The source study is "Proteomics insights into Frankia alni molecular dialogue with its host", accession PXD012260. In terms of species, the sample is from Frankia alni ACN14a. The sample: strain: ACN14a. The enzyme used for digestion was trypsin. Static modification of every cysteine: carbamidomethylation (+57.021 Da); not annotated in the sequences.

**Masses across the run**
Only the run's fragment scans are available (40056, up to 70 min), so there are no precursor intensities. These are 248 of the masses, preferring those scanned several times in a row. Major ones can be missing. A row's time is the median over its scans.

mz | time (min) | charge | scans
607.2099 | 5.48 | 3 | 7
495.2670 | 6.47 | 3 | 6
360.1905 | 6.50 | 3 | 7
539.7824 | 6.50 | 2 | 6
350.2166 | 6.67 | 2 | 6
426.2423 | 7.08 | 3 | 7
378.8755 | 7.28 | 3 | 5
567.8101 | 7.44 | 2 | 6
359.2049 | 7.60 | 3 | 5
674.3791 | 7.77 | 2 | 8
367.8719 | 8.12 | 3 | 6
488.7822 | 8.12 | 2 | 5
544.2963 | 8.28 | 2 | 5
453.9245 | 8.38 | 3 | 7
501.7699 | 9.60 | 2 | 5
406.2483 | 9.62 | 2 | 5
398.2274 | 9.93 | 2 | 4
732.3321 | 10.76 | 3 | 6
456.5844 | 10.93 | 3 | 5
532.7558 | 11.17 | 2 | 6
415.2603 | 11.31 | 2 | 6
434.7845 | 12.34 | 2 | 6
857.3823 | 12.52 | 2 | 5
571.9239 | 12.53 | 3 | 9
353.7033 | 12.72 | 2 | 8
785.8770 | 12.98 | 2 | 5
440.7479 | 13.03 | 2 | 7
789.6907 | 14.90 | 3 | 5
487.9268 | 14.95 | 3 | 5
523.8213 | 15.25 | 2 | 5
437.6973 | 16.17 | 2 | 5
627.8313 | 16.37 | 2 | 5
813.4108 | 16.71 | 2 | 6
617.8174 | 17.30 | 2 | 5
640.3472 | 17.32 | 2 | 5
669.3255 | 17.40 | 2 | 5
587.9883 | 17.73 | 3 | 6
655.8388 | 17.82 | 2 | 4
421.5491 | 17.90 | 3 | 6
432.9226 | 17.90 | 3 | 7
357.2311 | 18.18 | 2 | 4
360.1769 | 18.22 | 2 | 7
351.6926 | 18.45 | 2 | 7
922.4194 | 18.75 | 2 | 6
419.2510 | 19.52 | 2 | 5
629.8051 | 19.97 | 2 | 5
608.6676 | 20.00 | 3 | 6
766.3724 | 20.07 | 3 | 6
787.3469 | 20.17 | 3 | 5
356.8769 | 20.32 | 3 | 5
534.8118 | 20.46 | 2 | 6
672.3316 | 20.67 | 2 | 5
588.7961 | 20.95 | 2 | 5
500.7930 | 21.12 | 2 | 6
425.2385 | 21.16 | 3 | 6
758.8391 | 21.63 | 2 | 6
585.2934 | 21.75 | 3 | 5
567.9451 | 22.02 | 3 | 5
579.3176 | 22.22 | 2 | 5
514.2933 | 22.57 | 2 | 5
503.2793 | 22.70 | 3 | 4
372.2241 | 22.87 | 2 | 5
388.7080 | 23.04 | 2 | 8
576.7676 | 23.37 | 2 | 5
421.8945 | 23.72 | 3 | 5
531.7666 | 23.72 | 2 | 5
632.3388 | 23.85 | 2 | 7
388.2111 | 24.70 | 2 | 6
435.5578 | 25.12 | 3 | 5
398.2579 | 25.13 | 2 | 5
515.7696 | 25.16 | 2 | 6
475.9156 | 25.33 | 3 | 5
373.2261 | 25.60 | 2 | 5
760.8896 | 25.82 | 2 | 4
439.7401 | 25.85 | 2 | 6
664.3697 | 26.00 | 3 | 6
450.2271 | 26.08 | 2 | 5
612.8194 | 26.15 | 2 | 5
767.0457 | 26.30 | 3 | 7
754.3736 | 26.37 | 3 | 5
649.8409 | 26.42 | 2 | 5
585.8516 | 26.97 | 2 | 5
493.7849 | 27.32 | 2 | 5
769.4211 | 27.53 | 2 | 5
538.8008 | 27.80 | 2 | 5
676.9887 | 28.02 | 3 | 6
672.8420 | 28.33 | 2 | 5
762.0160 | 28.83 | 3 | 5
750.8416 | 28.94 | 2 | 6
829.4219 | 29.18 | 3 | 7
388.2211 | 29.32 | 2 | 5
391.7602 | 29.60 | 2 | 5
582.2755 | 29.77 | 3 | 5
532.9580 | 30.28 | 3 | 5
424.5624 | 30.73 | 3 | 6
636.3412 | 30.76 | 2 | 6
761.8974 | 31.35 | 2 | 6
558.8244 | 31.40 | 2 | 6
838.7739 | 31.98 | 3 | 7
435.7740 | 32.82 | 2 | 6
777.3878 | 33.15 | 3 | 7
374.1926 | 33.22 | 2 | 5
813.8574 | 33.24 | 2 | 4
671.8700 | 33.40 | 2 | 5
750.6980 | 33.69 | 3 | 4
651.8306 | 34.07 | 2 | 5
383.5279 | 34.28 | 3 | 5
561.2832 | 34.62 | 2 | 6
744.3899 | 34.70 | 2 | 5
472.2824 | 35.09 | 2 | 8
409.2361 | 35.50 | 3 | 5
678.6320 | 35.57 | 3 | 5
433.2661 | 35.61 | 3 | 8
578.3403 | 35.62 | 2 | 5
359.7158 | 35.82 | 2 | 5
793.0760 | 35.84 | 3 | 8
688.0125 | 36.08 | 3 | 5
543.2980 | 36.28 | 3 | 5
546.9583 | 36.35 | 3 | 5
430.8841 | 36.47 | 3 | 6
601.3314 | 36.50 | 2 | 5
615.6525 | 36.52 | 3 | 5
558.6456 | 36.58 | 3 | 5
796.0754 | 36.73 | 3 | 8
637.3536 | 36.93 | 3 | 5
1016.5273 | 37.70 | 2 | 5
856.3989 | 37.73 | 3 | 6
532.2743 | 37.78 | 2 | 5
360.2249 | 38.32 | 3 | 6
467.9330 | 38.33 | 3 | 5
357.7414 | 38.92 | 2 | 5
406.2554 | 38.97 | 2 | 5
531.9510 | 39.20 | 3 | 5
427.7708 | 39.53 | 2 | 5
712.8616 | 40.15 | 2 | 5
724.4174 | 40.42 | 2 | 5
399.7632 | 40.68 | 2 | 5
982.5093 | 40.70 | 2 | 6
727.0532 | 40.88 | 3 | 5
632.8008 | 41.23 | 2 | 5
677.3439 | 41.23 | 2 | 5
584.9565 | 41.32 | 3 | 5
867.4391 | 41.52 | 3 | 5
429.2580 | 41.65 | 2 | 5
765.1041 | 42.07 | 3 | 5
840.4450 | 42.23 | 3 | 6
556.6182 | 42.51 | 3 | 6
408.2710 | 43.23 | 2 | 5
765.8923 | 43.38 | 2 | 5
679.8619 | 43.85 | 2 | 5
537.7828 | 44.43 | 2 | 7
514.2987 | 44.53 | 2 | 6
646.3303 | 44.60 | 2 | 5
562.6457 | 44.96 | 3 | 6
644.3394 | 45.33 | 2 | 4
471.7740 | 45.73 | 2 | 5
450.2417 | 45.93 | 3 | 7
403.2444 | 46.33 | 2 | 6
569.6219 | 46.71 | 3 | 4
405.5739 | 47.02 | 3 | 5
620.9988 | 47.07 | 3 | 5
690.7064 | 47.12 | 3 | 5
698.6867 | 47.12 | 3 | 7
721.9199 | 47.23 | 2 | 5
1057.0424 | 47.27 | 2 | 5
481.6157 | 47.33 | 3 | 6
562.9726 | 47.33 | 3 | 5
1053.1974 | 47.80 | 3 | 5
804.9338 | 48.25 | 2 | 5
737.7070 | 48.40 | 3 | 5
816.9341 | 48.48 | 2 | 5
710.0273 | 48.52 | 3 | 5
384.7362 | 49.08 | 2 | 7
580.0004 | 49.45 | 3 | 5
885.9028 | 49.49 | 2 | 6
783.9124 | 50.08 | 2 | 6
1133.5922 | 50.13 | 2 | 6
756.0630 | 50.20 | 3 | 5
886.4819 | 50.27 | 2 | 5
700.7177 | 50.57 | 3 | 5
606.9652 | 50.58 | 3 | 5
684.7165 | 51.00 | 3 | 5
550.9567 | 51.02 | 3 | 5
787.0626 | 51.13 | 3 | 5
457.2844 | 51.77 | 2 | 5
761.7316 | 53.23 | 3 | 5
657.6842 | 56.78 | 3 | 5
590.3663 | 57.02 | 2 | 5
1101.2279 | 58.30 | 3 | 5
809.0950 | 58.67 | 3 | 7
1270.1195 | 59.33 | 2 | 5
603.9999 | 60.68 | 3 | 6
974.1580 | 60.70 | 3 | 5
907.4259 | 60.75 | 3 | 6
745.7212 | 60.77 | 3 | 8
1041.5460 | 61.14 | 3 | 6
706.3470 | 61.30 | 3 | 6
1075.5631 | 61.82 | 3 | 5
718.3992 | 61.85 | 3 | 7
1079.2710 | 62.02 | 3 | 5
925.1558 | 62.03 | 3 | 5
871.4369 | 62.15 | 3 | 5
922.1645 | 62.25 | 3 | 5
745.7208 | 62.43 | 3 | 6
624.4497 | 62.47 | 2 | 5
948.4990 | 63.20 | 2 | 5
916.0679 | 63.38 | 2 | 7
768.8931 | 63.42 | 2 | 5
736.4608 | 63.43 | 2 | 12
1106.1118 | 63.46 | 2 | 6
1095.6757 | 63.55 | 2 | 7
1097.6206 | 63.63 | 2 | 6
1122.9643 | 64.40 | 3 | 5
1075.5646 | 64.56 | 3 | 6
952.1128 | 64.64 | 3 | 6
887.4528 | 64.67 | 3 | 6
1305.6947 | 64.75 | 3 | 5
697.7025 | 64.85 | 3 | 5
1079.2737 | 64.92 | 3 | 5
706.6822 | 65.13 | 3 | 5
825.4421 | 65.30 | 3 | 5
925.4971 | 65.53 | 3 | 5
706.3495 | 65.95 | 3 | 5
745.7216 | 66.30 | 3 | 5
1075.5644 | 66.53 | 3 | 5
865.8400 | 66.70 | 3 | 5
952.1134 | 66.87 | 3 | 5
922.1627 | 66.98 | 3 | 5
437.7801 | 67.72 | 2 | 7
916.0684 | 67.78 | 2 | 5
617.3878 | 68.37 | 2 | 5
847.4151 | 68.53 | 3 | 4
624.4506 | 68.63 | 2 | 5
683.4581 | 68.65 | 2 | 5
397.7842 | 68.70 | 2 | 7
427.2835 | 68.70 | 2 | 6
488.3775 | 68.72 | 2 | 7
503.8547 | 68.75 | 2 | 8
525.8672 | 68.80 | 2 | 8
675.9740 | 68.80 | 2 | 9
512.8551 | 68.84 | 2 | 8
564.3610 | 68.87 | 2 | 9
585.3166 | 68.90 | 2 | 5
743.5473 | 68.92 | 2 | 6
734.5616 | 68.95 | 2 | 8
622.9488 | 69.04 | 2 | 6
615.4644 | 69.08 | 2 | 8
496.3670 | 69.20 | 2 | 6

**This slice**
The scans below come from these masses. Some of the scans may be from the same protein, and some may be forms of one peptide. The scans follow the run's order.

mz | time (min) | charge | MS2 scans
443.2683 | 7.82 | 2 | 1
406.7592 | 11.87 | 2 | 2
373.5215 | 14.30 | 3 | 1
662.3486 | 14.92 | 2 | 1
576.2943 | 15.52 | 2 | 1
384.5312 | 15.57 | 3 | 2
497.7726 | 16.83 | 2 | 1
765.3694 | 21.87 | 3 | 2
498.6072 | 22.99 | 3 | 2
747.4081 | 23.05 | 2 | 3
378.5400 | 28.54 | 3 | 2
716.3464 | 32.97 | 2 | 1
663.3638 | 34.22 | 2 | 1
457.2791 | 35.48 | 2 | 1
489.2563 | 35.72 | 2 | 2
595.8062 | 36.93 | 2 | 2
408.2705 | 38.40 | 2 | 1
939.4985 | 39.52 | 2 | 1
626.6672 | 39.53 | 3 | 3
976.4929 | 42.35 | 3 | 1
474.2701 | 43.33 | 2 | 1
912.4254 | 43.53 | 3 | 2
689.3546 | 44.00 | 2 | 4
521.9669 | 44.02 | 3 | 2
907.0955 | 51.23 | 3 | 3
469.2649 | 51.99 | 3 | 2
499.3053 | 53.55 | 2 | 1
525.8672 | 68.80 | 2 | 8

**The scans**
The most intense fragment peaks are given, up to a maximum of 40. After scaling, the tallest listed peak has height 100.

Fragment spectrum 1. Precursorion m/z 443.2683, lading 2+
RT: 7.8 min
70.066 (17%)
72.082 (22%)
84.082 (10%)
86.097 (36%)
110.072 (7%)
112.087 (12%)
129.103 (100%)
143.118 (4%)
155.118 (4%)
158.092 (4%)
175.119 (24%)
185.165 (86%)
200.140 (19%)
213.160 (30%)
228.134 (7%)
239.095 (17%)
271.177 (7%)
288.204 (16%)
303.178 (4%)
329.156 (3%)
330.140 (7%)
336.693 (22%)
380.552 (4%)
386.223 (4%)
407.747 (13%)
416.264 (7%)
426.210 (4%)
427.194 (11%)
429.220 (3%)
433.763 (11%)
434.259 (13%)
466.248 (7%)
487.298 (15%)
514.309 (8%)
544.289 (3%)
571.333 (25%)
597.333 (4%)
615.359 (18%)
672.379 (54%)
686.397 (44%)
Ion assignments: y1 +R = 175.119 | y3 +AG = 303.178 | y4 +L = 416.264 | y5 +A = 487.298 | y6 +Q = 615.359 | y7 +A = 686.397 | y8^2 +K = 407.747 | b2 +AK = 200.140 | b3 +A = 271.177 | y1-NH3 = 158.092 | p-H2O^2 = 434.259 | imm K-NH3 = 84.082 | imm L/I = 86.097 | imm R-NH3 = 112.087
Proposed peptide: AKAQALAGR - firm
From: Transmembrane oxidoreductase (FRAAL0575, Q0RT53)

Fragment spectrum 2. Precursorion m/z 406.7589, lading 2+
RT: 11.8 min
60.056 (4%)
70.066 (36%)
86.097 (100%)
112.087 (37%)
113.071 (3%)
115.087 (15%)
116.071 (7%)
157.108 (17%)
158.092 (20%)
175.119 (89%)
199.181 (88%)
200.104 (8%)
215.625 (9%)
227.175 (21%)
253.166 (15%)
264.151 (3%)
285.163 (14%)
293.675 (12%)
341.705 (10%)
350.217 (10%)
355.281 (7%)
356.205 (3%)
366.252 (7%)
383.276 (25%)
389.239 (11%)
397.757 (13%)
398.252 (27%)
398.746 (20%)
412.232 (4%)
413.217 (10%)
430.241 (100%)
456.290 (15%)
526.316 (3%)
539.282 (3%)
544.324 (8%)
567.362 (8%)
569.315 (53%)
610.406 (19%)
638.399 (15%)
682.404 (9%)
Ion assignments: y1 +R = 175.119 | y4 +PSA = 430.241 | y4^2 = 215.625 | y5^2 +R = 293.675 | y6^2 +I = 350.217 | b2 +LI = 227.175 | b3 +R = 383.276 | b5 +PS = 567.362 | b6 +A = 638.399 | y1-H2O = 157.108 | y1-NH3 = 158.092 | y4-H2O = 412.232 | y4-NH3 = 413.217 | y5-NH3 = 569.315 | y5-NH3^2 = 285.163 | y6-NH3 = 682.404 | y6-NH3^2 = 341.705 | b3-NH3 = 366.252 | a2 = 199.181 | a3 = 355.281 | a6 = 610.406 | p-H2O^2 = 397.757 | imm P = 70.066 | imm L/I = 86.097 | imm R-NH3 = 112.087
Proposed peptide: LIRPSAR - firm
From: Putative citrate synthase 2 (FRAAL0109, Q0RUF1)

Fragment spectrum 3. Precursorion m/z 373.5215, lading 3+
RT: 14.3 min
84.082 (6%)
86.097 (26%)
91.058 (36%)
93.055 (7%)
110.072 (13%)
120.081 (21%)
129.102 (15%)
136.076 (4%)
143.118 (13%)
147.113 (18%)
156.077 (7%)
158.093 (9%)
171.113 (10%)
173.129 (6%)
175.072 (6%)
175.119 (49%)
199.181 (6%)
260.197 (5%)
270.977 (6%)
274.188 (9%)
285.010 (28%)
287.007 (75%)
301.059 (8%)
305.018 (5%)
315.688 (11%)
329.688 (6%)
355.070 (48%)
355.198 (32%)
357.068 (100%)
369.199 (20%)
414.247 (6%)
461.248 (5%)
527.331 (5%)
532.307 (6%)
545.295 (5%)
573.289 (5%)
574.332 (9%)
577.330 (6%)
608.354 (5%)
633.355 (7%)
Ion assignments: y1 +R = 175.119 | y3 +GH = 369.199 | y5 +GF = 573.289 | y1-NH3 = 158.093 | imm L/I = 86.097 | imm H = 110.072 | imm F = 120.081
Proposed peptide: ERLM[Oxidation]GFGHR - good
From: Putative citrate synthase 2 (FRAAL0109, Q0RUF1)

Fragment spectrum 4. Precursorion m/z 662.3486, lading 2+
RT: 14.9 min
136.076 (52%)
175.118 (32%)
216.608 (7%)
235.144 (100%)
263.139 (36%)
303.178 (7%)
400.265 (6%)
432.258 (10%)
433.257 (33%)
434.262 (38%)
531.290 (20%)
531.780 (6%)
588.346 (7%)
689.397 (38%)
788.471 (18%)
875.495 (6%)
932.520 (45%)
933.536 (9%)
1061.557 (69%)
Ion assignments: y1 +R = 175.118 | y3 +PK = 400.265 | y5 +TS = 588.346 | y6 +T = 689.397 | y7 +V = 788.471 | y8 +S = 875.495 | y9 +G = 932.520 | y10 +E = 1061.557 | y10^2 = 531.290 | b2 +YV = 263.139 | a2 = 235.144 | imm Y = 136.076
Proposed peptide: YVEGSVTTSPKR - firm
From: Aldo/keto reductase (FRAAL4478, Q0RHB1)

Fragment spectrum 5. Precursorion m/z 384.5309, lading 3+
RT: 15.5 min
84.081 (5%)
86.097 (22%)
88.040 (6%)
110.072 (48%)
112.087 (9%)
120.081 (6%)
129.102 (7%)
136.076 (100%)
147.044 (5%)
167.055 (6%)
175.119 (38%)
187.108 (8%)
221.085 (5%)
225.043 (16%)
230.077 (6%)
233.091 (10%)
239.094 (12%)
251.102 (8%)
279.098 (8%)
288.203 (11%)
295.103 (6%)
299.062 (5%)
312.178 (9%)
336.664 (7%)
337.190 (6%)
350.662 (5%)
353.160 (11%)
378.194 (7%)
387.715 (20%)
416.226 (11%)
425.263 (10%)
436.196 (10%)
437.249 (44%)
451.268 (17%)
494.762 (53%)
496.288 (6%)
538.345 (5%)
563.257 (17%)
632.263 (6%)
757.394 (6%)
Ion assignments: y1 +R = 175.119 | y4 +PSG = 416.226 | y6^2 +TR = 337.190 | y7^2 +T = 387.715 | y8^2 +V = 437.249 | y9^2 +D = 494.762 | b2 +YD = 279.098 | y7-NH3 = 757.394 | a2 = 251.102 | imm D = 88.040 | imm R-NH3 = 112.087 | imm Y = 136.076
Proposed peptide: YDVTTRPSGR - firm
From: Aldo/keto reductase (FRAAL4478, Q0RHB1)

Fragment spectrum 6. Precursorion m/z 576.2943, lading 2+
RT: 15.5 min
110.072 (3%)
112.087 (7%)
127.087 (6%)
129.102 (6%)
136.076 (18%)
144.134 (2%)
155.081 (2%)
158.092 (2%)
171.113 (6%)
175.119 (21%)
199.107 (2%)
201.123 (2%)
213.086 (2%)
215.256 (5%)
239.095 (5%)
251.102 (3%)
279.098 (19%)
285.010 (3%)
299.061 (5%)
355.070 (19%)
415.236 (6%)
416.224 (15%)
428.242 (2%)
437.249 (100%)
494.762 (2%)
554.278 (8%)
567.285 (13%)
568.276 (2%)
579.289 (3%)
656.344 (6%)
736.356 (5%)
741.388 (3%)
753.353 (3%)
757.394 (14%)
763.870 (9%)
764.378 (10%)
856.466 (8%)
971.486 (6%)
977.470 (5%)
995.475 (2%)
The same neutral mass as scan 5, at another charge and at about the same time. Shared peaks include that scan's b2, y1, y4, y8^2 and y9^2.
Ion assignments: y1 +R = 175.119 | y4 +PSG = 416.224 | y8^2 = 437.249 | y9^2 +D = 494.762 | b2 +YD = 279.098 | b6 = 736.356 | b9 +PSG = 977.470 | y1-NH3 = 158.092 | y6-NH3 = 656.344 | y7-NH3 = 757.394 | y8-NH3 = 856.466 | y8-H2O^2 = 428.242 | y9-NH3 = 971.486 | a2 = 251.102 | p-H2O^2 = 567.285 | int. VT = 201.123 | imm R-NH3 = 112.087 | imm Y = 136.076
Proposed peptide: YDVTTRPSGR - good
From: Aldo/keto reductase (FRAAL4478, Q0RHB1)

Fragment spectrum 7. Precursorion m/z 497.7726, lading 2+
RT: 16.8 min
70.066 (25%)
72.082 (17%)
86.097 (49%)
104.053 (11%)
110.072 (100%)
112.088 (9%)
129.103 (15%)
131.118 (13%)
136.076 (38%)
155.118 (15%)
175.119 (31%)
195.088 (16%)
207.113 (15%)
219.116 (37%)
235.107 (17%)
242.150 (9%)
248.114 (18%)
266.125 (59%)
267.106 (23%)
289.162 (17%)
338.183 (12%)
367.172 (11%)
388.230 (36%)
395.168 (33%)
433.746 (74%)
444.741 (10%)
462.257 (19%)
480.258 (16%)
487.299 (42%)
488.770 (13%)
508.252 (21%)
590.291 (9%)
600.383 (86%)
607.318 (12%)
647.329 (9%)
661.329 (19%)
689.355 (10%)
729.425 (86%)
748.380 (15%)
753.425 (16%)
Ion assignments: y1 +R = 175.119 | y3 +GG = 289.162 | y4 +V = 388.230 | y5 +V = 487.299 | y6 +L = 600.383 | y7 +E = 729.425 | y8^2 +H = 433.746 | y9^2 +G = 462.257 | b3 +AGH = 266.125 | b4 +E = 395.168 | b5 +L = 508.252 | b6 +V = 607.318 | b3-H2O = 248.114 | a4 = 367.172 | a5 = 480.258 | p-H2O^2 = 488.770 | int. GH = 195.088 | int. HE = 267.106 | imm V = 72.082 | imm L/I = 86.097 | imm H = 110.072 | imm R-NH3 = 112.088
Proposed peptide: AGHELVVGGR - good
From: Transmembrane oxidoreductase (FRAAL0575, Q0RT53)

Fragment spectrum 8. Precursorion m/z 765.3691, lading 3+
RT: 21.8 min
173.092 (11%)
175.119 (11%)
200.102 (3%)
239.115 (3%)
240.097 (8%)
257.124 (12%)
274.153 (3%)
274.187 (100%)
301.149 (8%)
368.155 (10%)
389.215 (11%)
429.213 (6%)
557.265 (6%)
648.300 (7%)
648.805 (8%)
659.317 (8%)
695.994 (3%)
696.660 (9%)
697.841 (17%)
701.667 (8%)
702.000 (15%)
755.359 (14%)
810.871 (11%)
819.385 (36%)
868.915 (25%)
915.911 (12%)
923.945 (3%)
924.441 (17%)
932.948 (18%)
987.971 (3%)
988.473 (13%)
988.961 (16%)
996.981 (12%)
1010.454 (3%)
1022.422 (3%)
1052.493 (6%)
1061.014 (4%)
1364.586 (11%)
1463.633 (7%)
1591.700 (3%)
Ion assignments: nothing assigned
Proposed peptide: none found

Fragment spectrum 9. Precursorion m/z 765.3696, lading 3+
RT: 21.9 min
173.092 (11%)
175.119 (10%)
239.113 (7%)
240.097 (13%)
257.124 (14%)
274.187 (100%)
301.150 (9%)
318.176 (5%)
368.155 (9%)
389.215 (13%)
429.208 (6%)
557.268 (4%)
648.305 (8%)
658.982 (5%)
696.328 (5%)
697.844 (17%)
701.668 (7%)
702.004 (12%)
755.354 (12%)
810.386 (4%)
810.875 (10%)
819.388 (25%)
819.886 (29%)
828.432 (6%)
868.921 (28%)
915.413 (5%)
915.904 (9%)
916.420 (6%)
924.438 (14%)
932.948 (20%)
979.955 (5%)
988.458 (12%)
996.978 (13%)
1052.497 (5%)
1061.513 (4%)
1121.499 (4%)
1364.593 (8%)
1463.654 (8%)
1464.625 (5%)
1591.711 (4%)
Ion assignments: y1 +R = 175.119 | y2 +V = 274.187 | y8 = 924.438 | y10 +GA = 1052.497 | y16^2 = 819.886 | y19^2 +AEH = 988.458 | b3 +FGL = 318.176 | b4 +A = 389.215 | y14-NH3 = 1463.654 | y16-H2O^2 = 810.875 | y19-NH3^2 = 979.955 | int. EHT = 368.155
Proposed peptide: FGLAEHTGDEALGAAAM[Oxidation]VDFVR isolated at M+1 - speculative
From: Uncharacterized protein (FRAAL2671, Q0RMD4), if the peptide is right

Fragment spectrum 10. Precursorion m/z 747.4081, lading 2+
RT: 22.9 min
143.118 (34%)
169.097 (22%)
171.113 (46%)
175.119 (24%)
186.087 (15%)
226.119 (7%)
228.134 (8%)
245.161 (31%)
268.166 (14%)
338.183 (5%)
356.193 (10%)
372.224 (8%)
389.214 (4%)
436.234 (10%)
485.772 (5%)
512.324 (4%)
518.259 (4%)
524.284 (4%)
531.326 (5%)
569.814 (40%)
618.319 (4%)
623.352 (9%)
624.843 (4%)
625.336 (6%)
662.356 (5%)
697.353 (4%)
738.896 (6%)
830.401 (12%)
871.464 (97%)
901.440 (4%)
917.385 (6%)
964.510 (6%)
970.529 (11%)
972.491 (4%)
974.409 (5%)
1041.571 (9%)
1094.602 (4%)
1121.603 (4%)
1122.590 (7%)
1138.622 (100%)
Ion assignments: y1 +R = 175.119 | y3 +VD = 389.214 | y4 +E = 518.259 | y7 +PQK = 871.464 | y7^2 = 436.234 | y8 +V = 970.529 | y8^2 = 485.772 | y9 +A = 1041.571 | y10 +P = 1138.622 | y10^2 = 569.814 | y12^2 +GQ = 662.356 | b2 +GL = 171.113 | b3 +G = 228.134 | b4 +Q = 356.193 | b6 +PA = 524.284 | b7 +V = 623.352 | y10-NH3 = 1121.603 | y11-H2O^2 = 624.843 | y11-NH3^2 = 625.336 | b4-H2O = 338.183 | a2 = 143.118 | p-NH3^2 = 738.896 | int. PA = 169.097 | int. GQ = 186.087 | int. QP = 226.119 | int. PAV = 268.166 | int. PQKEVD = 697.353
Proposed peptide: GLGQPAVPQKEVDR - firm
From: Putative citrate synthase 2 (FRAAL0109, Q0RUF1)
Probable second peptide in the scan: RGCAADTGQGPEAAAPDATVDGR (3+, m/z 748.34): y6 = 618.319 | y8 = 830.401 | y9 = 901.440 | b9 = 917.385 | b10 = 974.409

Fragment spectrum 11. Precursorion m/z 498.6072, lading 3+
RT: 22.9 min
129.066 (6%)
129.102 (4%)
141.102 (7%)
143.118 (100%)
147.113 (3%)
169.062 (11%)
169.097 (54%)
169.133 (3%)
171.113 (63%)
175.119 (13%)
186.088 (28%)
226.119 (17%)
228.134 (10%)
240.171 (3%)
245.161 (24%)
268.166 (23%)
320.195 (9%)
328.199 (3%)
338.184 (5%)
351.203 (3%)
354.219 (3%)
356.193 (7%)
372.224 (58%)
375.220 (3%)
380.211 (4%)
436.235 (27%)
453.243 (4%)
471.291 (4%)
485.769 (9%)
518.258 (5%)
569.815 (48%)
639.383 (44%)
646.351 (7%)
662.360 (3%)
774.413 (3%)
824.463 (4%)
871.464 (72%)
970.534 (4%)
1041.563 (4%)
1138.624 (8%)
Same neutral mass as scan 10, in a different charge state and at about the same time. Shared peaks include that scan's y7, y7^2, y8, y8^2, y9, y10, y10^2 and y12^2.
Ion assignments: y1 +R = 175.119 | y4 +EVD = 518.258 | y5 +K = 646.351 | y6 +Q = 774.413 | y7 +P = 871.464 | y7^2 = 436.235 | y8 +V = 970.534 | y8^2 = 485.769 | y9 +A = 1041.563 | y10 +P = 1138.624 | y10^2 = 569.815 | y12^2 +GQ = 662.360 | b2 +GL = 171.113 | b3 +G = 228.134 | b4 +Q = 356.193 | b5 +P = 453.243 | b4-H2O = 338.184 | a2 = 143.118 | a4 = 328.199 | int. PA-CO = 141.102 | int. PA = 169.097 | int. GQ = 186.088 | int. QP = 226.119 | int. PAV = 268.166
Proposed peptide: GLGQPAVPQKEVDR - firm
From: Putative citrate synthase 2 (FRAAL0109, Q0RUF1)

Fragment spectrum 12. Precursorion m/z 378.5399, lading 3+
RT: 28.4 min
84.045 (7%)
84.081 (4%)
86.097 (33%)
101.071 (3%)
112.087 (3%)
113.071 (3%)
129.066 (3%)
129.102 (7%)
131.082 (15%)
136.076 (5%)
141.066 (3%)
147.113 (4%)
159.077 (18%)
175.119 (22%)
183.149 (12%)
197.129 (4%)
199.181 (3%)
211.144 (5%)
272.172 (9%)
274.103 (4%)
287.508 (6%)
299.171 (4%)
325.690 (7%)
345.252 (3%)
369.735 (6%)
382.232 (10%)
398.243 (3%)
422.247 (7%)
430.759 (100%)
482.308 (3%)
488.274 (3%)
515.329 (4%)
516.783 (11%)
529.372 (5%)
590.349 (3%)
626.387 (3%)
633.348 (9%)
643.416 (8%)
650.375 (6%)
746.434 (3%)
Ion assignments: y1 +R = 175.119 | y5 = 650.375 | y5^2 = 325.690 | y6^2 +L = 382.232 | y7^2 +P = 430.759 | y7^3 = 287.508 | y8^2 +D = 488.274 | y9^2 +G = 516.783 | b2 +TG = 159.077 | b3 +D = 274.103 | y5-NH3 = 633.348 | y6-NH3 = 746.434 | y7-NH3^2 = 422.247 | b2-H2O = 141.066 | a2 = 131.082 | int. PL-CO = 183.149 | int. PL = 211.144 | imm L/I = 86.097 | imm R-NH3 = 112.087 | imm Y = 136.076
Proposed peptide: TGDPLGYVRR - firm
From: Putative citrate synthase 2 (FRAAL0109, Q0RUF1)

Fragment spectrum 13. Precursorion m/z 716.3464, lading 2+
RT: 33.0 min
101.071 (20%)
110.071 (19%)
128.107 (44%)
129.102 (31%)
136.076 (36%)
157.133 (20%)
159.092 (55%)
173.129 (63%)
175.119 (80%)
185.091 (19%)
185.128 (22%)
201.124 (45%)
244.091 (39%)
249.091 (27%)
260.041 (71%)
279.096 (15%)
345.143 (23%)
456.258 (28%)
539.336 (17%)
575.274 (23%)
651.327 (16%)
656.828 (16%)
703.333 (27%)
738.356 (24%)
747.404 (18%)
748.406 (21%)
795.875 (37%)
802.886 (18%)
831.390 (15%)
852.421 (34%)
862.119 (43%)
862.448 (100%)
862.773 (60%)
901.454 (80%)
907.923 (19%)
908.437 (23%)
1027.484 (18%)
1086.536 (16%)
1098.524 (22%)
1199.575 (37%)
Ion assignments: y1 +R = 175.119 | y4 +PPS = 456.258 | y8 = 901.454 | y10 +GQ = 1086.536 | imm Q = 101.071 | imm Y = 136.076 | imm W = 159.092
Proposed peptide: SAWGQPAYNPPSR isolated at M+1 - fair
From: ATP-dependent DNA helicase (uvrD, Q0RRK4), if the peptide is right

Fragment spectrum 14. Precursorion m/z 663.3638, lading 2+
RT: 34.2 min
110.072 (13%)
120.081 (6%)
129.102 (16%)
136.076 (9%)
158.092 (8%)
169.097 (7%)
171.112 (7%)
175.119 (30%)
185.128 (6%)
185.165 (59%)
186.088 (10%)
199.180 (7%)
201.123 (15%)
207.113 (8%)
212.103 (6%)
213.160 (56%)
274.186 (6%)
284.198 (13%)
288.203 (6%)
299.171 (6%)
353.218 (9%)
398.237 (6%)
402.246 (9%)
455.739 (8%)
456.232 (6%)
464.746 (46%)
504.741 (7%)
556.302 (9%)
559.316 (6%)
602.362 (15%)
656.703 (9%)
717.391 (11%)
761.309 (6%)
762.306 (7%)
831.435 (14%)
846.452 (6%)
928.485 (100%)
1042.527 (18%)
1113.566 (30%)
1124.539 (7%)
Ion assignments: y1 +R = 175.119 | y2 +L = 288.203 | y3 +N = 402.246 | y5 +TV = 602.362 | y6 +D = 717.391 | y7 +N = 831.435 | y8 +P = 928.485 | y8^2 = 464.746 | y9 +N = 1042.527 | y10 +A = 1113.566 | b2 +VL = 213.160 | b3 +A = 284.198 | b4 +N = 398.237 | y1-NH3 = 158.092 | y8-H2O^2 = 455.739 | y8-NH3^2 = 456.232 | a2 = 185.165 | int. LA = 185.128 | int. AN = 186.088 | int. TV = 201.123 | int. NP = 212.103 | int. LAN = 299.171
Proposed peptide: VLANPNDTVNLR - firm
From: ATP-dependent DNA helicase (uvrD, Q0RRK4)

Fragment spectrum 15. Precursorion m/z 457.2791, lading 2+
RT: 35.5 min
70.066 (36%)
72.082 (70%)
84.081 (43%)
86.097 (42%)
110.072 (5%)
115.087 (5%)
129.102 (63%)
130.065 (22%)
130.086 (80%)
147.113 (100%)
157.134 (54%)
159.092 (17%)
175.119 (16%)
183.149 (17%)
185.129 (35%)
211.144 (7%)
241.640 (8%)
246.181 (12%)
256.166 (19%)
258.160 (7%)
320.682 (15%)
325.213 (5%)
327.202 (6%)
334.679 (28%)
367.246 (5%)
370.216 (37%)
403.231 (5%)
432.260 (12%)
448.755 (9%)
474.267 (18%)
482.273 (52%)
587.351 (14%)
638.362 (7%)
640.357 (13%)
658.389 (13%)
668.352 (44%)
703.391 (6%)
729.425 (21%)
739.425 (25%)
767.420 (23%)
Ion assignments: y1 +R = 175.119 | y3 +VE = 403.231 | y4 +A = 474.267 | y5 +L = 587.351 | y6 +A = 658.389 | y7 +A = 729.425 | b2 +AL = 185.129 | b3 +A = 256.166 | b4 +A = 327.202 | a2 = 157.134 | imm V = 72.082 | imm L/I = 86.097
Proposed peptide: ALAALAVER - firm
From: Aldo/keto reductase (FRAAL4478, Q0RHB1)

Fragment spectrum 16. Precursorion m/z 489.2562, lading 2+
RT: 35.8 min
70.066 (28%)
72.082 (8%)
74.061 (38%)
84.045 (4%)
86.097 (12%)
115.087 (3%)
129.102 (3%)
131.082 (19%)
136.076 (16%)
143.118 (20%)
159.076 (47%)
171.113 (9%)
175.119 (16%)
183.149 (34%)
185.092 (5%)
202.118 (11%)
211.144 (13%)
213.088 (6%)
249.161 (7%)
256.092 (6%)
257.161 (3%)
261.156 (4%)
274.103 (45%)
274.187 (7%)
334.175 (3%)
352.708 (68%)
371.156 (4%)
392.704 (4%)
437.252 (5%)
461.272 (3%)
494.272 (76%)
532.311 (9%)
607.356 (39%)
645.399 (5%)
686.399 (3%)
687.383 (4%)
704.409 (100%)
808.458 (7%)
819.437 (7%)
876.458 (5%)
Against scan 12, the neutral mass is about 156.10 Da lighter. The peaks in common include that scan's b2, b3 and y1. Moved by the same mass, divided by the ion's charge: scan 12's y5 to 494.272 (y4 here), y7^2 to 352.708 (y6^2 here).
Ion assignments: y1 +R = 175.119 | y2 +V = 274.187 | y3 +Y = 437.252 | y4 +G = 494.272 | y5 +L = 607.356 | y6 +P = 704.409 | y6^2 = 352.708 | y7 +D = 819.437 | y8 +G = 876.458 | b2 +TG = 159.076 | b3 +D = 274.103 | b4 +P = 371.156 | y2-NH3 = 257.161 | y6-NH3 = 687.383 | b3-H2O = 256.092 | a1 = 74.061 | a2 = 131.082 | int. LG-CO = 143.118 | int. LG = 171.113 | int. PL-CO = 183.149 | int. DP-CO = 185.092 | int. PL = 211.144 | int. DP = 213.088 | int. LGY = 334.175 | imm P = 70.066 | imm V = 72.082 | imm L/I = 86.097 | imm Y = 136.076
Proposed peptide: TGDPLGYVR - firm
From: Putative citrate synthase 2 (FRAAL0109, Q0RUF1)

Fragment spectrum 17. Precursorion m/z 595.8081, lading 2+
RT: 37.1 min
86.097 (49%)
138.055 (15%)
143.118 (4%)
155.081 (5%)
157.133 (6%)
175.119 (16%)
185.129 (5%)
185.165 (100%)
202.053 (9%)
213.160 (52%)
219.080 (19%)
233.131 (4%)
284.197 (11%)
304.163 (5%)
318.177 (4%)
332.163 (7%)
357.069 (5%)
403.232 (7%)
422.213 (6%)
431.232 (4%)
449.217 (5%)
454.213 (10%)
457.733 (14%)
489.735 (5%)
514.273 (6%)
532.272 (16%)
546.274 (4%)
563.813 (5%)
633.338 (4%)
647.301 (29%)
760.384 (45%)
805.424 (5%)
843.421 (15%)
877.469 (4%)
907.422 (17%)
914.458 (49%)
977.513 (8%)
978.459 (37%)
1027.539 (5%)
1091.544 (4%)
Ion assignments: y1 +R = 175.119 | y2 +E = 304.163 | y3 +V = 403.232 | y4 +E = 532.272 | y5 +D = 647.301 | y6 +L = 760.384 | y7 +M[Oxidation] = 907.422 | y7^2 = 454.213 | y8 +A = 978.459 | y8^2 = 489.735 | y9 +L = 1091.544 | y9^2 = 546.274 | b2 +VL = 213.160 | b3 +A = 284.197 | b4 +M[Oxidation] = 431.232 | y7-CH4SO = 843.421 | y7-CH4SO^2 = 422.213 | y8-CH4SO = 914.458 | y8-CH4SO^2 = 457.733 | y9-CH4SO = 1027.539 | y9-CH4SO^2 = 514.273 | a2 = 185.165 | p-CH4SO^2 = 563.813 | int. LA-CO = 157.133 | int. LA = 185.129 | int. AM[Oxidation] = 219.080 | int. LAM[Oxidation] = 332.163 | imm L/I = 86.097
Proposed peptide: VLAM[Oxidation]LDEVER - firm
From: Putative citrate synthase 2 (FRAAL0109, Q0RUF1)

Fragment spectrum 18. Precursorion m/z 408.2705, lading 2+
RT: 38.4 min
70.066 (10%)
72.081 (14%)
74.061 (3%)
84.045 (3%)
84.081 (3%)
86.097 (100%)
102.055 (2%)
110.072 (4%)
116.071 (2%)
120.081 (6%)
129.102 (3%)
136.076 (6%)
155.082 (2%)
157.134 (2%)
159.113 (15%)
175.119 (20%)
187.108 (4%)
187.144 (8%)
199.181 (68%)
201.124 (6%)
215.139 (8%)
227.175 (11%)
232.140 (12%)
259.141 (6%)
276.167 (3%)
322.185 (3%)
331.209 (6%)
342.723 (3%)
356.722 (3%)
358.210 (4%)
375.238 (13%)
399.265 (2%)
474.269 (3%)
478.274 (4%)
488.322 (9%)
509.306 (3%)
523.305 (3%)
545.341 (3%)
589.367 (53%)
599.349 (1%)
Ion assignments: y1 +R = 175.119 | y2 +T = 276.167 | y3 +V = 375.238 | y4 +L = 488.322 | y5 +T = 589.367 | b2 +LI = 227.175 | y2-NH3 = 259.141 | y3-NH3 = 358.210 | y6-H2O^2 = 342.723 | a2 = 199.181 | p-H2O^2 = 399.265 | int. IT-CO = 187.144 | int. VT = 201.124 | int. IT = 215.139 | imm V = 72.081 | imm T = 74.061 | imm L/I = 86.097
Proposed peptide: LITLVTR - firm
From: ATP-dependent DNA helicase (uvrD, Q0RRK4)

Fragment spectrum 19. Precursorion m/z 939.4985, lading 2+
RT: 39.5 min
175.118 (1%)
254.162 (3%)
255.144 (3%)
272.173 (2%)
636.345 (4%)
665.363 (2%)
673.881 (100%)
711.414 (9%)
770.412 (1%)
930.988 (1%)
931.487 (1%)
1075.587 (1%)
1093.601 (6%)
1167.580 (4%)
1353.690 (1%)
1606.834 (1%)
Ion assignments: y1 +R = 175.118 | y2 +P = 272.173 | y7 = 711.414 | y11 = 1093.601 | y13^2 +PR = 673.881 | b11 = 1167.580 | b13 +VS = 1353.690 | b16 +PGV = 1606.834 | y2-H2O = 254.162 | y2-NH3 = 255.144 | y11-H2O = 1075.587 | y13-NH3^2 = 665.363 | p-NH3^2 = 930.988 | int. PRPLGD = 636.345 | p-NH3^2+i = 931.487
Proposed peptide: YVGPDPRPLGDVSPGVPR - good
From: Putative citrate synthase 2 (FRAAL0109, Q0RUF1)

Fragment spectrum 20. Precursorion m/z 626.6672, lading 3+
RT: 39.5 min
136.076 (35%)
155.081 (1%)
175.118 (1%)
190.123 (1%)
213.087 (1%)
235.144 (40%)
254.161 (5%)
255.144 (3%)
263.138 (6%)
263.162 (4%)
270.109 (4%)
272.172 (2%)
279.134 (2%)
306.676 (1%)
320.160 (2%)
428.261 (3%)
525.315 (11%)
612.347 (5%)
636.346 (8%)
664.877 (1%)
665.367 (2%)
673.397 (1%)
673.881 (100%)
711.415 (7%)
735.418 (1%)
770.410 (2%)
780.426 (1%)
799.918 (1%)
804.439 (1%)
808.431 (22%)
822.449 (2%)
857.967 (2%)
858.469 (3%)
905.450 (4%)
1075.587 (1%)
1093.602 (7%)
The same neutral mass as scan 19, at another charge and at about the same time. The peaks in common include scan 19's y1, y2, y7, y11 and y13^2.
Ion assignments: y1 +R = 175.118 | y2 +P = 272.172 | y4 +GV = 428.261 | y5 +P = 525.315 | y5^2 = 263.162 | y6 +S = 612.347 | y6^2 = 306.676 | y7 +V = 711.415 | y11 = 1093.602 | y13^2 +PR = 673.881 | y16^2 +GPD = 808.431 | y17^2 +V = 857.967 | b2 +YV = 263.138 | b3 +G = 320.160 | y2-H2O = 254.161 | y2-NH3 = 255.144 | y11-H2O = 1075.587 | y13-H2O^2 = 664.877 | y13-NH3^2 = 665.367 | y16-NH3^2 = 799.918 | a2 = 235.144 | int. GP = 155.081 | int. PD = 213.087 | int. GPD = 270.109 | int. PRPLGD = 636.346 | imm Y = 136.076 | y17^2+i = 858.469
Proposed peptide: YVGPDPRPLGDVSPGVPR - firm
From: Putative citrate synthase 2 (FRAAL0109, Q0RUF1)

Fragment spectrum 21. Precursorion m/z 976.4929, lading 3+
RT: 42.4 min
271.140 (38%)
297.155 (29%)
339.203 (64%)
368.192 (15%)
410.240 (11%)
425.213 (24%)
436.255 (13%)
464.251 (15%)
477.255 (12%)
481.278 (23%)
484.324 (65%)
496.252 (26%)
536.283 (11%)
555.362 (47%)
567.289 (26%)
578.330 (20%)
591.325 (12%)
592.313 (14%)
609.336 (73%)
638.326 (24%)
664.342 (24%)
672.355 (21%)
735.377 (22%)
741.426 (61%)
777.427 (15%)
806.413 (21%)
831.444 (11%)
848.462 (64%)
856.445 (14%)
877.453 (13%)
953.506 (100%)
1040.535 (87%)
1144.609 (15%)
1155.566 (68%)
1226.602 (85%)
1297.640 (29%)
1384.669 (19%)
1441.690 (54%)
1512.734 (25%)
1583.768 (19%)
Ion assignments: nothing assigned
Proposed peptide: unidentified

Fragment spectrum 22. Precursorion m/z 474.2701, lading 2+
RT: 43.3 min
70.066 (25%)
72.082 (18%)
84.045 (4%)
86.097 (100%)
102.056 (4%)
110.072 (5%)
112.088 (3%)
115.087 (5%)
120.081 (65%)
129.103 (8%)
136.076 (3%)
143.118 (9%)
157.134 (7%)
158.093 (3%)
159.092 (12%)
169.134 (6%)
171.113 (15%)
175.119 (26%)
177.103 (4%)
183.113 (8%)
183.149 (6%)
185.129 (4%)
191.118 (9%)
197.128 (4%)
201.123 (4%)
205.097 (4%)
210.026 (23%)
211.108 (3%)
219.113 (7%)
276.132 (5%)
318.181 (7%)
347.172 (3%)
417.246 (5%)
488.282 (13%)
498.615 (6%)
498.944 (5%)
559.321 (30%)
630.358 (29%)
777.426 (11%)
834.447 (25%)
Ion assignments: y1 +R = 175.119 | y3 +LE = 417.246 | y4 +A = 488.282 | y5 +A = 559.321 | y6 +A = 630.358 | y7 +F = 777.426 | y8 +G = 834.447 | b2 +IG = 171.113 | b3 +F = 318.181 | y1-NH3 = 158.093 | a2 = 143.118 | int. AL-CO = 157.134 | int. GF-CO = 177.103 | int. AL = 185.129 | int. FA-CO = 191.118 | int. GF = 205.097 | int. FA = 219.113 | int. GFA = 276.132 | int. GFAA = 347.172 | imm E-H2O = 84.045 | imm L/I = 86.097 | imm E = 102.056 | imm R-NH3 = 112.088 | imm F = 120.081
Proposed peptide: IGFAAALER - tentative; or LGFAAAIER - tentative
From: ATP-dependent DNA helicase (uvrD, Q0RRK4)

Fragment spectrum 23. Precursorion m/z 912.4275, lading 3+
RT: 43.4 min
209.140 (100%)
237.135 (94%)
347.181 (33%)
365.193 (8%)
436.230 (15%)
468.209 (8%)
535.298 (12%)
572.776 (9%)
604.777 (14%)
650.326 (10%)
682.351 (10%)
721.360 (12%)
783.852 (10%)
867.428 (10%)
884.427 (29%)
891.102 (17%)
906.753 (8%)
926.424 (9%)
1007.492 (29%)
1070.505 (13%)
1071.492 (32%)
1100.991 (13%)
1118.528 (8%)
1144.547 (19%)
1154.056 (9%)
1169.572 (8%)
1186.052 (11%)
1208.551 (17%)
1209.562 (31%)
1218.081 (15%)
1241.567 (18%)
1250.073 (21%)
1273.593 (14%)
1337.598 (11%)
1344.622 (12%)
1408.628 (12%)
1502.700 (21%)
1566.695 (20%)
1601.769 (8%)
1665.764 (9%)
Ion assignments: y6 = 682.351 | y8 +NA = 867.428 | y10 +GM[Oxidation] = 1071.492 | y11 +H = 1208.551 | y11^2 = 604.777 | y12 +E = 1337.598 | y13 +A = 1408.628 | y15 +SA = 1566.695 | y15^2 = 783.852 | y16 +V = 1665.764 | y17^2 +W = 926.424 | y20^2 +DAY = 1100.991 | y22^2 +AV = 1186.052 | y23^2 +Q = 1250.073 | b2 +HV = 237.135 | b3 +Q = 365.193 | b4 +A = 436.230 | b5 +V = 535.298 | b6 +D = 650.326 | b7 +A = 721.360 | b8 +Y = 884.427 | b9 +W = 1070.505 | b10 +V = 1169.572 | y10-CH4SO = 1007.492 | y11-CH4SO = 1144.547 | y11-CH4SO^2 = 572.776 | y12-CH4SO = 1273.593 | y13-CH4SO = 1344.622 | y15-CH4SO = 1502.700 | y16-CH4SO = 1601.769 | y23-NH3^2 = 1241.567 | b3-H2O = 347.181 | a2 = 209.140 | p-NH3^3 = 906.753
Proposed peptide: HVQAVDAYWVSAAEHGM[Oxidation]NASTFTAR - firm
From: Putative citrate synthase 2 (FRAAL0109, Q0RUF1)

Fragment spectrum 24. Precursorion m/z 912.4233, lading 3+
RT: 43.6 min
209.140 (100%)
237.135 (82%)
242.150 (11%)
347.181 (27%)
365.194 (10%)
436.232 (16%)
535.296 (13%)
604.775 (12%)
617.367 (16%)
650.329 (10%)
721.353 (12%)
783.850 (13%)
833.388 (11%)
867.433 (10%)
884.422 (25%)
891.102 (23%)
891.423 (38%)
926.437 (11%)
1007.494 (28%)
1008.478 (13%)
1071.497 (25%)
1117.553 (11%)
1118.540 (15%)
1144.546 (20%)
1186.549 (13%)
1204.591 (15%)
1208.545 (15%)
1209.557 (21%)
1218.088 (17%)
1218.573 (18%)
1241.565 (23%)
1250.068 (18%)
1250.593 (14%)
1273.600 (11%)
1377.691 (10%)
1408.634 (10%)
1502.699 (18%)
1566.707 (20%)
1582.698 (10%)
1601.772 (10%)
The same precursor as scan 23 and at about the same time. Recurring here: scan 23's y10, y11, y11^2, y13, y15, y15^2, y17^2 and y23^2.
Ion assignments: y8 = 867.433 | y10 +GM[Oxidation] = 1071.497 | y11 +H = 1208.545 | y11^2 = 604.775 | y13 +AE = 1408.634 | y15 +SA = 1566.707 | y15^2 = 783.850 | y16^2 +V = 833.388 | y17^2 +W = 926.437 | y23^2 = 1250.068 | b2 +HV = 237.135 | b3 +Q = 365.194 | b4 +A = 436.232 | b5 +V = 535.296 | b6 +D = 650.329 | b7 +A = 721.353 | b8 +Y = 884.422 | y10-CH4SO = 1007.494 | y11-CH4SO = 1144.546 | y12-CH4SO = 1273.600 | y15-CH4SO = 1502.699 | y16-CH4SO = 1601.772 | y23-NH3^2 = 1241.565 | b3-H2O = 347.181 | a2 = 209.140 | y11+i = 1209.557
Proposed peptide: HVQAVDAYWVSAAEHGM[Oxidation]NASTFTAR - firm
From: Putative citrate synthase 2 (FRAAL0109, Q0RUF1)

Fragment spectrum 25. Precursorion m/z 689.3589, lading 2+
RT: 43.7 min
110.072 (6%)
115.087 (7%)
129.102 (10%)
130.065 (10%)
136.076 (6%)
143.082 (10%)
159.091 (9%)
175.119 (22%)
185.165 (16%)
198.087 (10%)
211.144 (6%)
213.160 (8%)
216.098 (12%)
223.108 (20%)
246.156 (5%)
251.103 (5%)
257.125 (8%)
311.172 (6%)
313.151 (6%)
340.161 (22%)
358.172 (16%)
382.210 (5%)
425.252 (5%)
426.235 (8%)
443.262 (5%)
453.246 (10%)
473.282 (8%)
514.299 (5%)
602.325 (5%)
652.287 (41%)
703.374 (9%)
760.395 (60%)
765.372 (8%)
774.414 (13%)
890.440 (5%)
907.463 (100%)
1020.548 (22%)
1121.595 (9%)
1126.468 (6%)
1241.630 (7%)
Ion assignments: y1 +R = 175.119 | y2 +A = 246.156 | y4 +NL = 473.282 | y5 +E = 602.325 | y6 +T = 703.374 | y7 +G = 760.395 | y8 +F = 907.463 | y9 +L = 1020.548 | y10 +T = 1121.595 | b2 +AA = 143.082 | b3 +N = 257.125 | b4 +T = 358.172 | y8-NH3 = 890.440 | b4-H2O = 340.161 | b5-H2O = 453.246 | a2 = 115.087 | int. NT-H2O = 198.087 | int. NT = 216.098
Proposed peptide: AANTLFGTENLAR - firm
From: Aldo/keto reductase (FRAAL4478, Q0RHB1)

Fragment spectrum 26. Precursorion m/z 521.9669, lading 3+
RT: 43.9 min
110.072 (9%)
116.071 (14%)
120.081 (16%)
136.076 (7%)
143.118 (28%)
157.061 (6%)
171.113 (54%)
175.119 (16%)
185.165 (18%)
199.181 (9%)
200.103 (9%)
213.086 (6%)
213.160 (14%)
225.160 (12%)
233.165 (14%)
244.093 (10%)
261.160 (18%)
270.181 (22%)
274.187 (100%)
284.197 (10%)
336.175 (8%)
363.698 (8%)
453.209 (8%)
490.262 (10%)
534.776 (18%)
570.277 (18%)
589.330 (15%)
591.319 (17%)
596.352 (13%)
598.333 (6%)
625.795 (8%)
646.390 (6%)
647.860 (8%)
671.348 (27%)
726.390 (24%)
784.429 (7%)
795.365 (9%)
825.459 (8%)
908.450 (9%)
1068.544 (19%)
Ion assignments: y1 +R = 175.119 | y2 +V = 274.187 | y4 +TD = 490.262 | y5 +V = 589.330 | y6 +H = 726.390 | y6^2 = 363.698 | y7 +V = 825.459 | y10 +GGE = 1068.544 | y10^2 = 534.776 | y11^2 +L = 591.319 | y12^2 +L = 647.860 | b2 +VA = 171.113 | b3 +V = 270.181 | a2 = 143.118 | int. VL-CO = 185.165 | int. VL = 213.160 | int. GGE = 244.093 | int. AVL = 284.197 | int. HVTD = 453.209 | imm H = 110.072
Proposed peptide: VAVLLGGEVHVTDVR - firm
From: Zn-dependent alcohol dehydrogenase (FRAAL4033, Q0RIJ3)

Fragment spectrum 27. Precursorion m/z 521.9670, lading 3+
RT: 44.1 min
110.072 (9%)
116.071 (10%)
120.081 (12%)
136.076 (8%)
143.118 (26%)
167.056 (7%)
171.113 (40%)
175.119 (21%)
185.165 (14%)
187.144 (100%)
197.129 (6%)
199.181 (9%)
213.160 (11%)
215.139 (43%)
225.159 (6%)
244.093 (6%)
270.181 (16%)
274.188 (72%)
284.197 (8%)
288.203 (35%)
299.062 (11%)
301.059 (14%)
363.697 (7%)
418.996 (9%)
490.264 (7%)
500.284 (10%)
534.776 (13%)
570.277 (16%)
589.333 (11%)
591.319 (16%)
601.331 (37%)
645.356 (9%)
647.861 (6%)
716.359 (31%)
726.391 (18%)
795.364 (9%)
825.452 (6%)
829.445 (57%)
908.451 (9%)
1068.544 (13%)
The same precursor as scan 26 and at about the same time. Recurring here: that scan's y5, y6, y6^2, y7, y10, y10^2, y11^2 and y12^2.
Ion assignments: y1 +R = 175.119 | y2 +V = 274.188 | y4 +TD = 490.264 | y5 +V = 589.333 | y6 +H = 726.391 | y6^2 = 363.697 | y7 +V = 825.452 | y10 +GGE = 1068.544 | y10^2 = 534.776 | y11^2 +L = 591.319 | y12^2 +L = 647.861 | b2 +VA = 171.113 | b3 +V = 270.181 | a2 = 143.118 | int. GGE = 244.093 | int. AVL = 284.197 | imm H = 110.072
Proposed peptide: VAVLLGGEVHVTDVR - firm
From: Zn-dependent alcohol dehydrogenase (FRAAL4033, Q0RIJ3)

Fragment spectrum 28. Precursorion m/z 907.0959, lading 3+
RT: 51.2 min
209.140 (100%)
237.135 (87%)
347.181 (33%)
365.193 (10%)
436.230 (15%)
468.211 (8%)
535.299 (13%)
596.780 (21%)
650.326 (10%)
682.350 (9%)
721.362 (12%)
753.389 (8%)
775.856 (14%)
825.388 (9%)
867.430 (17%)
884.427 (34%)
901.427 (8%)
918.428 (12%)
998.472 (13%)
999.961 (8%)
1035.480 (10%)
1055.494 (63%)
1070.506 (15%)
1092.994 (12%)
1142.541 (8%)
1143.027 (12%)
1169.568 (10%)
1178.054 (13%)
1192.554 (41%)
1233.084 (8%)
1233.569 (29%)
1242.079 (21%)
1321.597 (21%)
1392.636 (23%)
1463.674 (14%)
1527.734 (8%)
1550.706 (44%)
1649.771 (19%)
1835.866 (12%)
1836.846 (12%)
Compared with scan 24, the neutral mass is about 15.98 Da lighter. Recurring here: that scan's b2, b3, b4, b5, b6, b7, b8 and y8. Shifted by that mass, divided by the ion's charge: scan 24's y10 to 1055.494, y11 to 1192.554, y11^2 to 596.780, y13 to 1392.636, y15 to 1550.706.
Ion assignments: y6 = 682.350 | y7 +A = 753.389 | y8 +N = 867.430 | y9 +M = 998.472 | y10 +G = 1055.494 | y11 +H = 1192.554 | y11^2 = 596.780 | y12 +E = 1321.597 | y13 +A = 1392.636 | y14 +A = 1463.674 | y15 +S = 1550.706 | y15^2 = 775.856 | y16 +V = 1649.771 | y16^2 = 825.388 | y17 +W = 1835.866 | y17^2 = 918.428 | y18^2 +Y = 999.961 | y19^2 +A = 1035.480 | y20^2 +D = 1092.994 | y22^2 +AV = 1178.054 | y23^2 +Q = 1242.079 | b2 +HV = 237.135 | b3 +Q = 365.193 | b4 +A = 436.230 | b5 +V = 535.299 | b6 +D = 650.326 | b7 +A = 721.362 | b8 +Y = 884.427 | b9 +W = 1070.506 | b10 +V = 1169.568 | b14 = 1527.734 | y23-NH3^2 = 1233.569 | b3-H2O = 347.181 | a2 = 209.140 | p-NH3^3 = 901.427
Proposed peptide: HVQAVDAYWVSAAEHGMNASTFTAR - firm
From: Putative citrate synthase 2 (FRAAL0109, Q0RUF1)

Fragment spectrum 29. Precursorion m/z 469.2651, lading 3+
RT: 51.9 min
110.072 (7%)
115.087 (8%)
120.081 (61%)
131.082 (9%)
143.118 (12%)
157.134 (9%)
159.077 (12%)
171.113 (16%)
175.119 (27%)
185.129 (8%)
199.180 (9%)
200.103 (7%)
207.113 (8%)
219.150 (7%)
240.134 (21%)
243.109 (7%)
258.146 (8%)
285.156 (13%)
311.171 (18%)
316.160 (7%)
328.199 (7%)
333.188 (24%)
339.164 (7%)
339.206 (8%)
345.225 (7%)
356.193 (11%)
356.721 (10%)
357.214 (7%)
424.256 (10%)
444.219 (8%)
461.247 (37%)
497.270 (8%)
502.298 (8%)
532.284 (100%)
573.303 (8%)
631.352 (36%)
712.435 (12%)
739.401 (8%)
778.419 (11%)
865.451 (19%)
Ion assignments: y1 +R = 175.119 | y3 +SA = 333.188 | y4 +Q = 461.247 | y5 +A = 532.284 | y6 +V = 631.352 | y7 +F = 778.419 | y8 +S = 865.451 | b2 +AS = 159.077 | b3 +V = 258.146 | b4 +V = 357.214 | y3-NH3 = 316.160 | y4-NH3 = 444.219 | b3-H2O = 240.134 | b4-H2O = 339.206 | a2 = 131.082 | int. VA-CO = 143.118 | int. AL-CO = 157.134 | int. VA = 171.113 | int. AL = 185.129 | int. AQ = 200.103 | imm F = 120.081
Proposed peptide: ASVVALSFVAQSAR - firm
From: Putative citrate synthase 2 (FRAAL0109, Q0RUF1)

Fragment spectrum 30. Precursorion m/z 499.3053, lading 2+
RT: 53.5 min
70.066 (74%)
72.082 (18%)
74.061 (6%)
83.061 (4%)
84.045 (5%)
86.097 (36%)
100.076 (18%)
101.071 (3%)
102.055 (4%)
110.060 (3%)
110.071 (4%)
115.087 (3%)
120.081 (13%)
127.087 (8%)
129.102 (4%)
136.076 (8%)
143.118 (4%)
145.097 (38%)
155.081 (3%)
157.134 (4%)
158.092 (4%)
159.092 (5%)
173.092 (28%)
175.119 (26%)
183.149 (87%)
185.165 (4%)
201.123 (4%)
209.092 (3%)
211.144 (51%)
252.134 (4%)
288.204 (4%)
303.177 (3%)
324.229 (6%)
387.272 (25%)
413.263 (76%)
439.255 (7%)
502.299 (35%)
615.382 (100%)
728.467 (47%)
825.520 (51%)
Ion assignments: y1 +R = 175.119 | y2 +L = 288.204 | y3 +V = 387.272 | y4 +D = 502.299 | y5 +L = 615.382 | y6 +L = 728.467 | y7 +P = 825.520 | y7^2 = 413.263 | b2 +AT = 173.092 | y1-NH3 = 158.092 | b2-H2O = 155.081 | b3-H2O = 252.134 | a2 = 145.097 | int. PL-CO = 183.149 | int. PL = 211.144 | int. PLL = 324.229 | int. PLLD = 439.255 | imm P = 70.066 | imm V = 72.082 | imm T = 74.061 | imm L/I = 86.097
Proposed peptide: ATPLLDVLR - firm
From: Aldo/keto reductase (FRAAL4478, Q0RHB1)

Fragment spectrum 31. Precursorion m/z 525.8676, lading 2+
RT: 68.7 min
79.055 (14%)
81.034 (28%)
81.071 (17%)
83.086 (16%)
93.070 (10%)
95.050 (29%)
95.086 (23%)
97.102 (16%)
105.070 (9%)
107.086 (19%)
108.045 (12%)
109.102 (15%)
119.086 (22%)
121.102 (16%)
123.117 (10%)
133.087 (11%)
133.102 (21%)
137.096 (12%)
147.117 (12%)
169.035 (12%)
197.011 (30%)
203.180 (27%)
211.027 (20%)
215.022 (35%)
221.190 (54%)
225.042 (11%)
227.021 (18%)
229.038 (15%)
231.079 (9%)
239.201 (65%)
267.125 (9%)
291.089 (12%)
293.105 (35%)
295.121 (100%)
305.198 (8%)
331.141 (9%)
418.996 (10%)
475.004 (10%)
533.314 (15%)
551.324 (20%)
Ion assignments: nothing assigned
Proposed peptide: not identified

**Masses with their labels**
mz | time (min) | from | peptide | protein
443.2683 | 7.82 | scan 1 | AKAQALAGR | Transmembrane oxidoreductase (Q0RT53)
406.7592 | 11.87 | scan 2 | LIRPSAR | Putative citrate synthase 2 (Q0RUF1)
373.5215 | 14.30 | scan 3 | ERLM[Oxidation]GFGHR | Putative citrate synthase 2 (Q0RUF1)
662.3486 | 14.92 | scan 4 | YVEGSVTTSPKR | Aldo/keto reductase (Q0RHB1)
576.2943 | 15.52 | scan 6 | YDVTTRPSGR | Aldo/keto reductase (Q0RHB1)
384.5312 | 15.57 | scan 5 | YDVTTRPSGR | Aldo/keto reductase (Q0RHB1)
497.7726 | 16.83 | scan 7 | AGHELVVGGR | Transmembrane oxidoreductase (Q0RT53)
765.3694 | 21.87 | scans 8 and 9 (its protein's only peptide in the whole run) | FGLAEHTGDEALGAAAM[Oxidation]VDFVR isolated at M+1 (only a guess) | Uncharacterized protein (Q0RMD4), if the peptide is right (rests on one peptide)
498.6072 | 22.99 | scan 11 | GLGQPAVPQKEVDR | Putative citrate synthase 2 (Q0RUF1)
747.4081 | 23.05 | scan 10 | GLGQPAVPQKEVDR | Putative citrate synthase 2 (Q0RUF1)
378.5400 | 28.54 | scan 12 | TGDPLGYVRR | Putative citrate synthase 2 (Q0RUF1)
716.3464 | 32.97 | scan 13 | SAWGQPAYNPPSR isolated at M+1 (uncertain) | uvrD, if the peptide is right
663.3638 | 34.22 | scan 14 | VLANPNDTVNLR | uvrD
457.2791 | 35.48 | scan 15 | ALAALAVER | Aldo/keto reductase (Q0RHB1)
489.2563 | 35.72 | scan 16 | TGDPLGYVR | Putative citrate synthase 2 (Q0RUF1)
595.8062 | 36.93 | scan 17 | VLAM[Oxidation]LDEVER | Putative citrate synthase 2 (Q0RUF1)
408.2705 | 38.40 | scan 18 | LITLVTR | uvrD
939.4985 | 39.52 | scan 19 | YVGPDPRPLGDVSPGVPR | Putative citrate synthase 2 (Q0RUF1)
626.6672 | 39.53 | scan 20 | YVGPDPRPLGDVSPGVPR | Putative citrate synthase 2 (Q0RUF1)
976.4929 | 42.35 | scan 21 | no label | -
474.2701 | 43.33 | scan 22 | IGFAAALER (I or L uncertain) | uvrD
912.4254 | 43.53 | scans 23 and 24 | HVQAVDAYWVSAAEHGM[Oxidation]NASTFTAR | Putative citrate synthase 2 (Q0RUF1)
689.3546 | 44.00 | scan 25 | AANTLFGTENLAR | Aldo/keto reductase (Q0RHB1)
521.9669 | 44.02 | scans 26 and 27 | VAVLLGGEVHVTDVR | Zn-dependent alcohol dehydrogenase (Q0RIJ3)
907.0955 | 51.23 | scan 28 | HVQAVDAYWVSAAEHGMNASTFTAR | Putative citrate synthase 2 (Q0RUF1)
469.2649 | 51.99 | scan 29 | ASVVALSFVAQSAR | Putative citrate synthase 2 (Q0RUF1)
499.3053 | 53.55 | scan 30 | ATPLLDVLR | Aldo/keto reductase (Q0RHB1)
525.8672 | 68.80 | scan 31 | no label | -

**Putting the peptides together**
- Scans 1 and 7: 2 peptides of Transmembrane oxidoreductase (FRAAL0575, Q0RT53). These scans cover residues 22-31 and 34-42 of its 225 residues.
- Scans 2, 3, 10, 11, 12, 16, 17, 19, 20, 23, 24, 28 and 29: 9 peptides of Putative citrate synthase 2 (FRAAL0109, Q0RUF1). These scans cover residues 114-141, 161-185, 217-236, 242-250 and 344-368 of its 369 residues.
- Scans 4, 5, 6, 15, 25 and 30: 5 peptides of Aldo/keto reductase (FRAAL4478, Q0RHB1). These scans cover residues 9-20, 221-230, 233-254 and 324-332 of its 335 residues.
- Scans 14, 18 and 22: 3 peptides of ATP-dependent DNA helicase (uvrD, Q0RRK4). These scans cover residues 169-175, 478-489 and 516-524 of its 847 residues. Scan 13 may belong here too.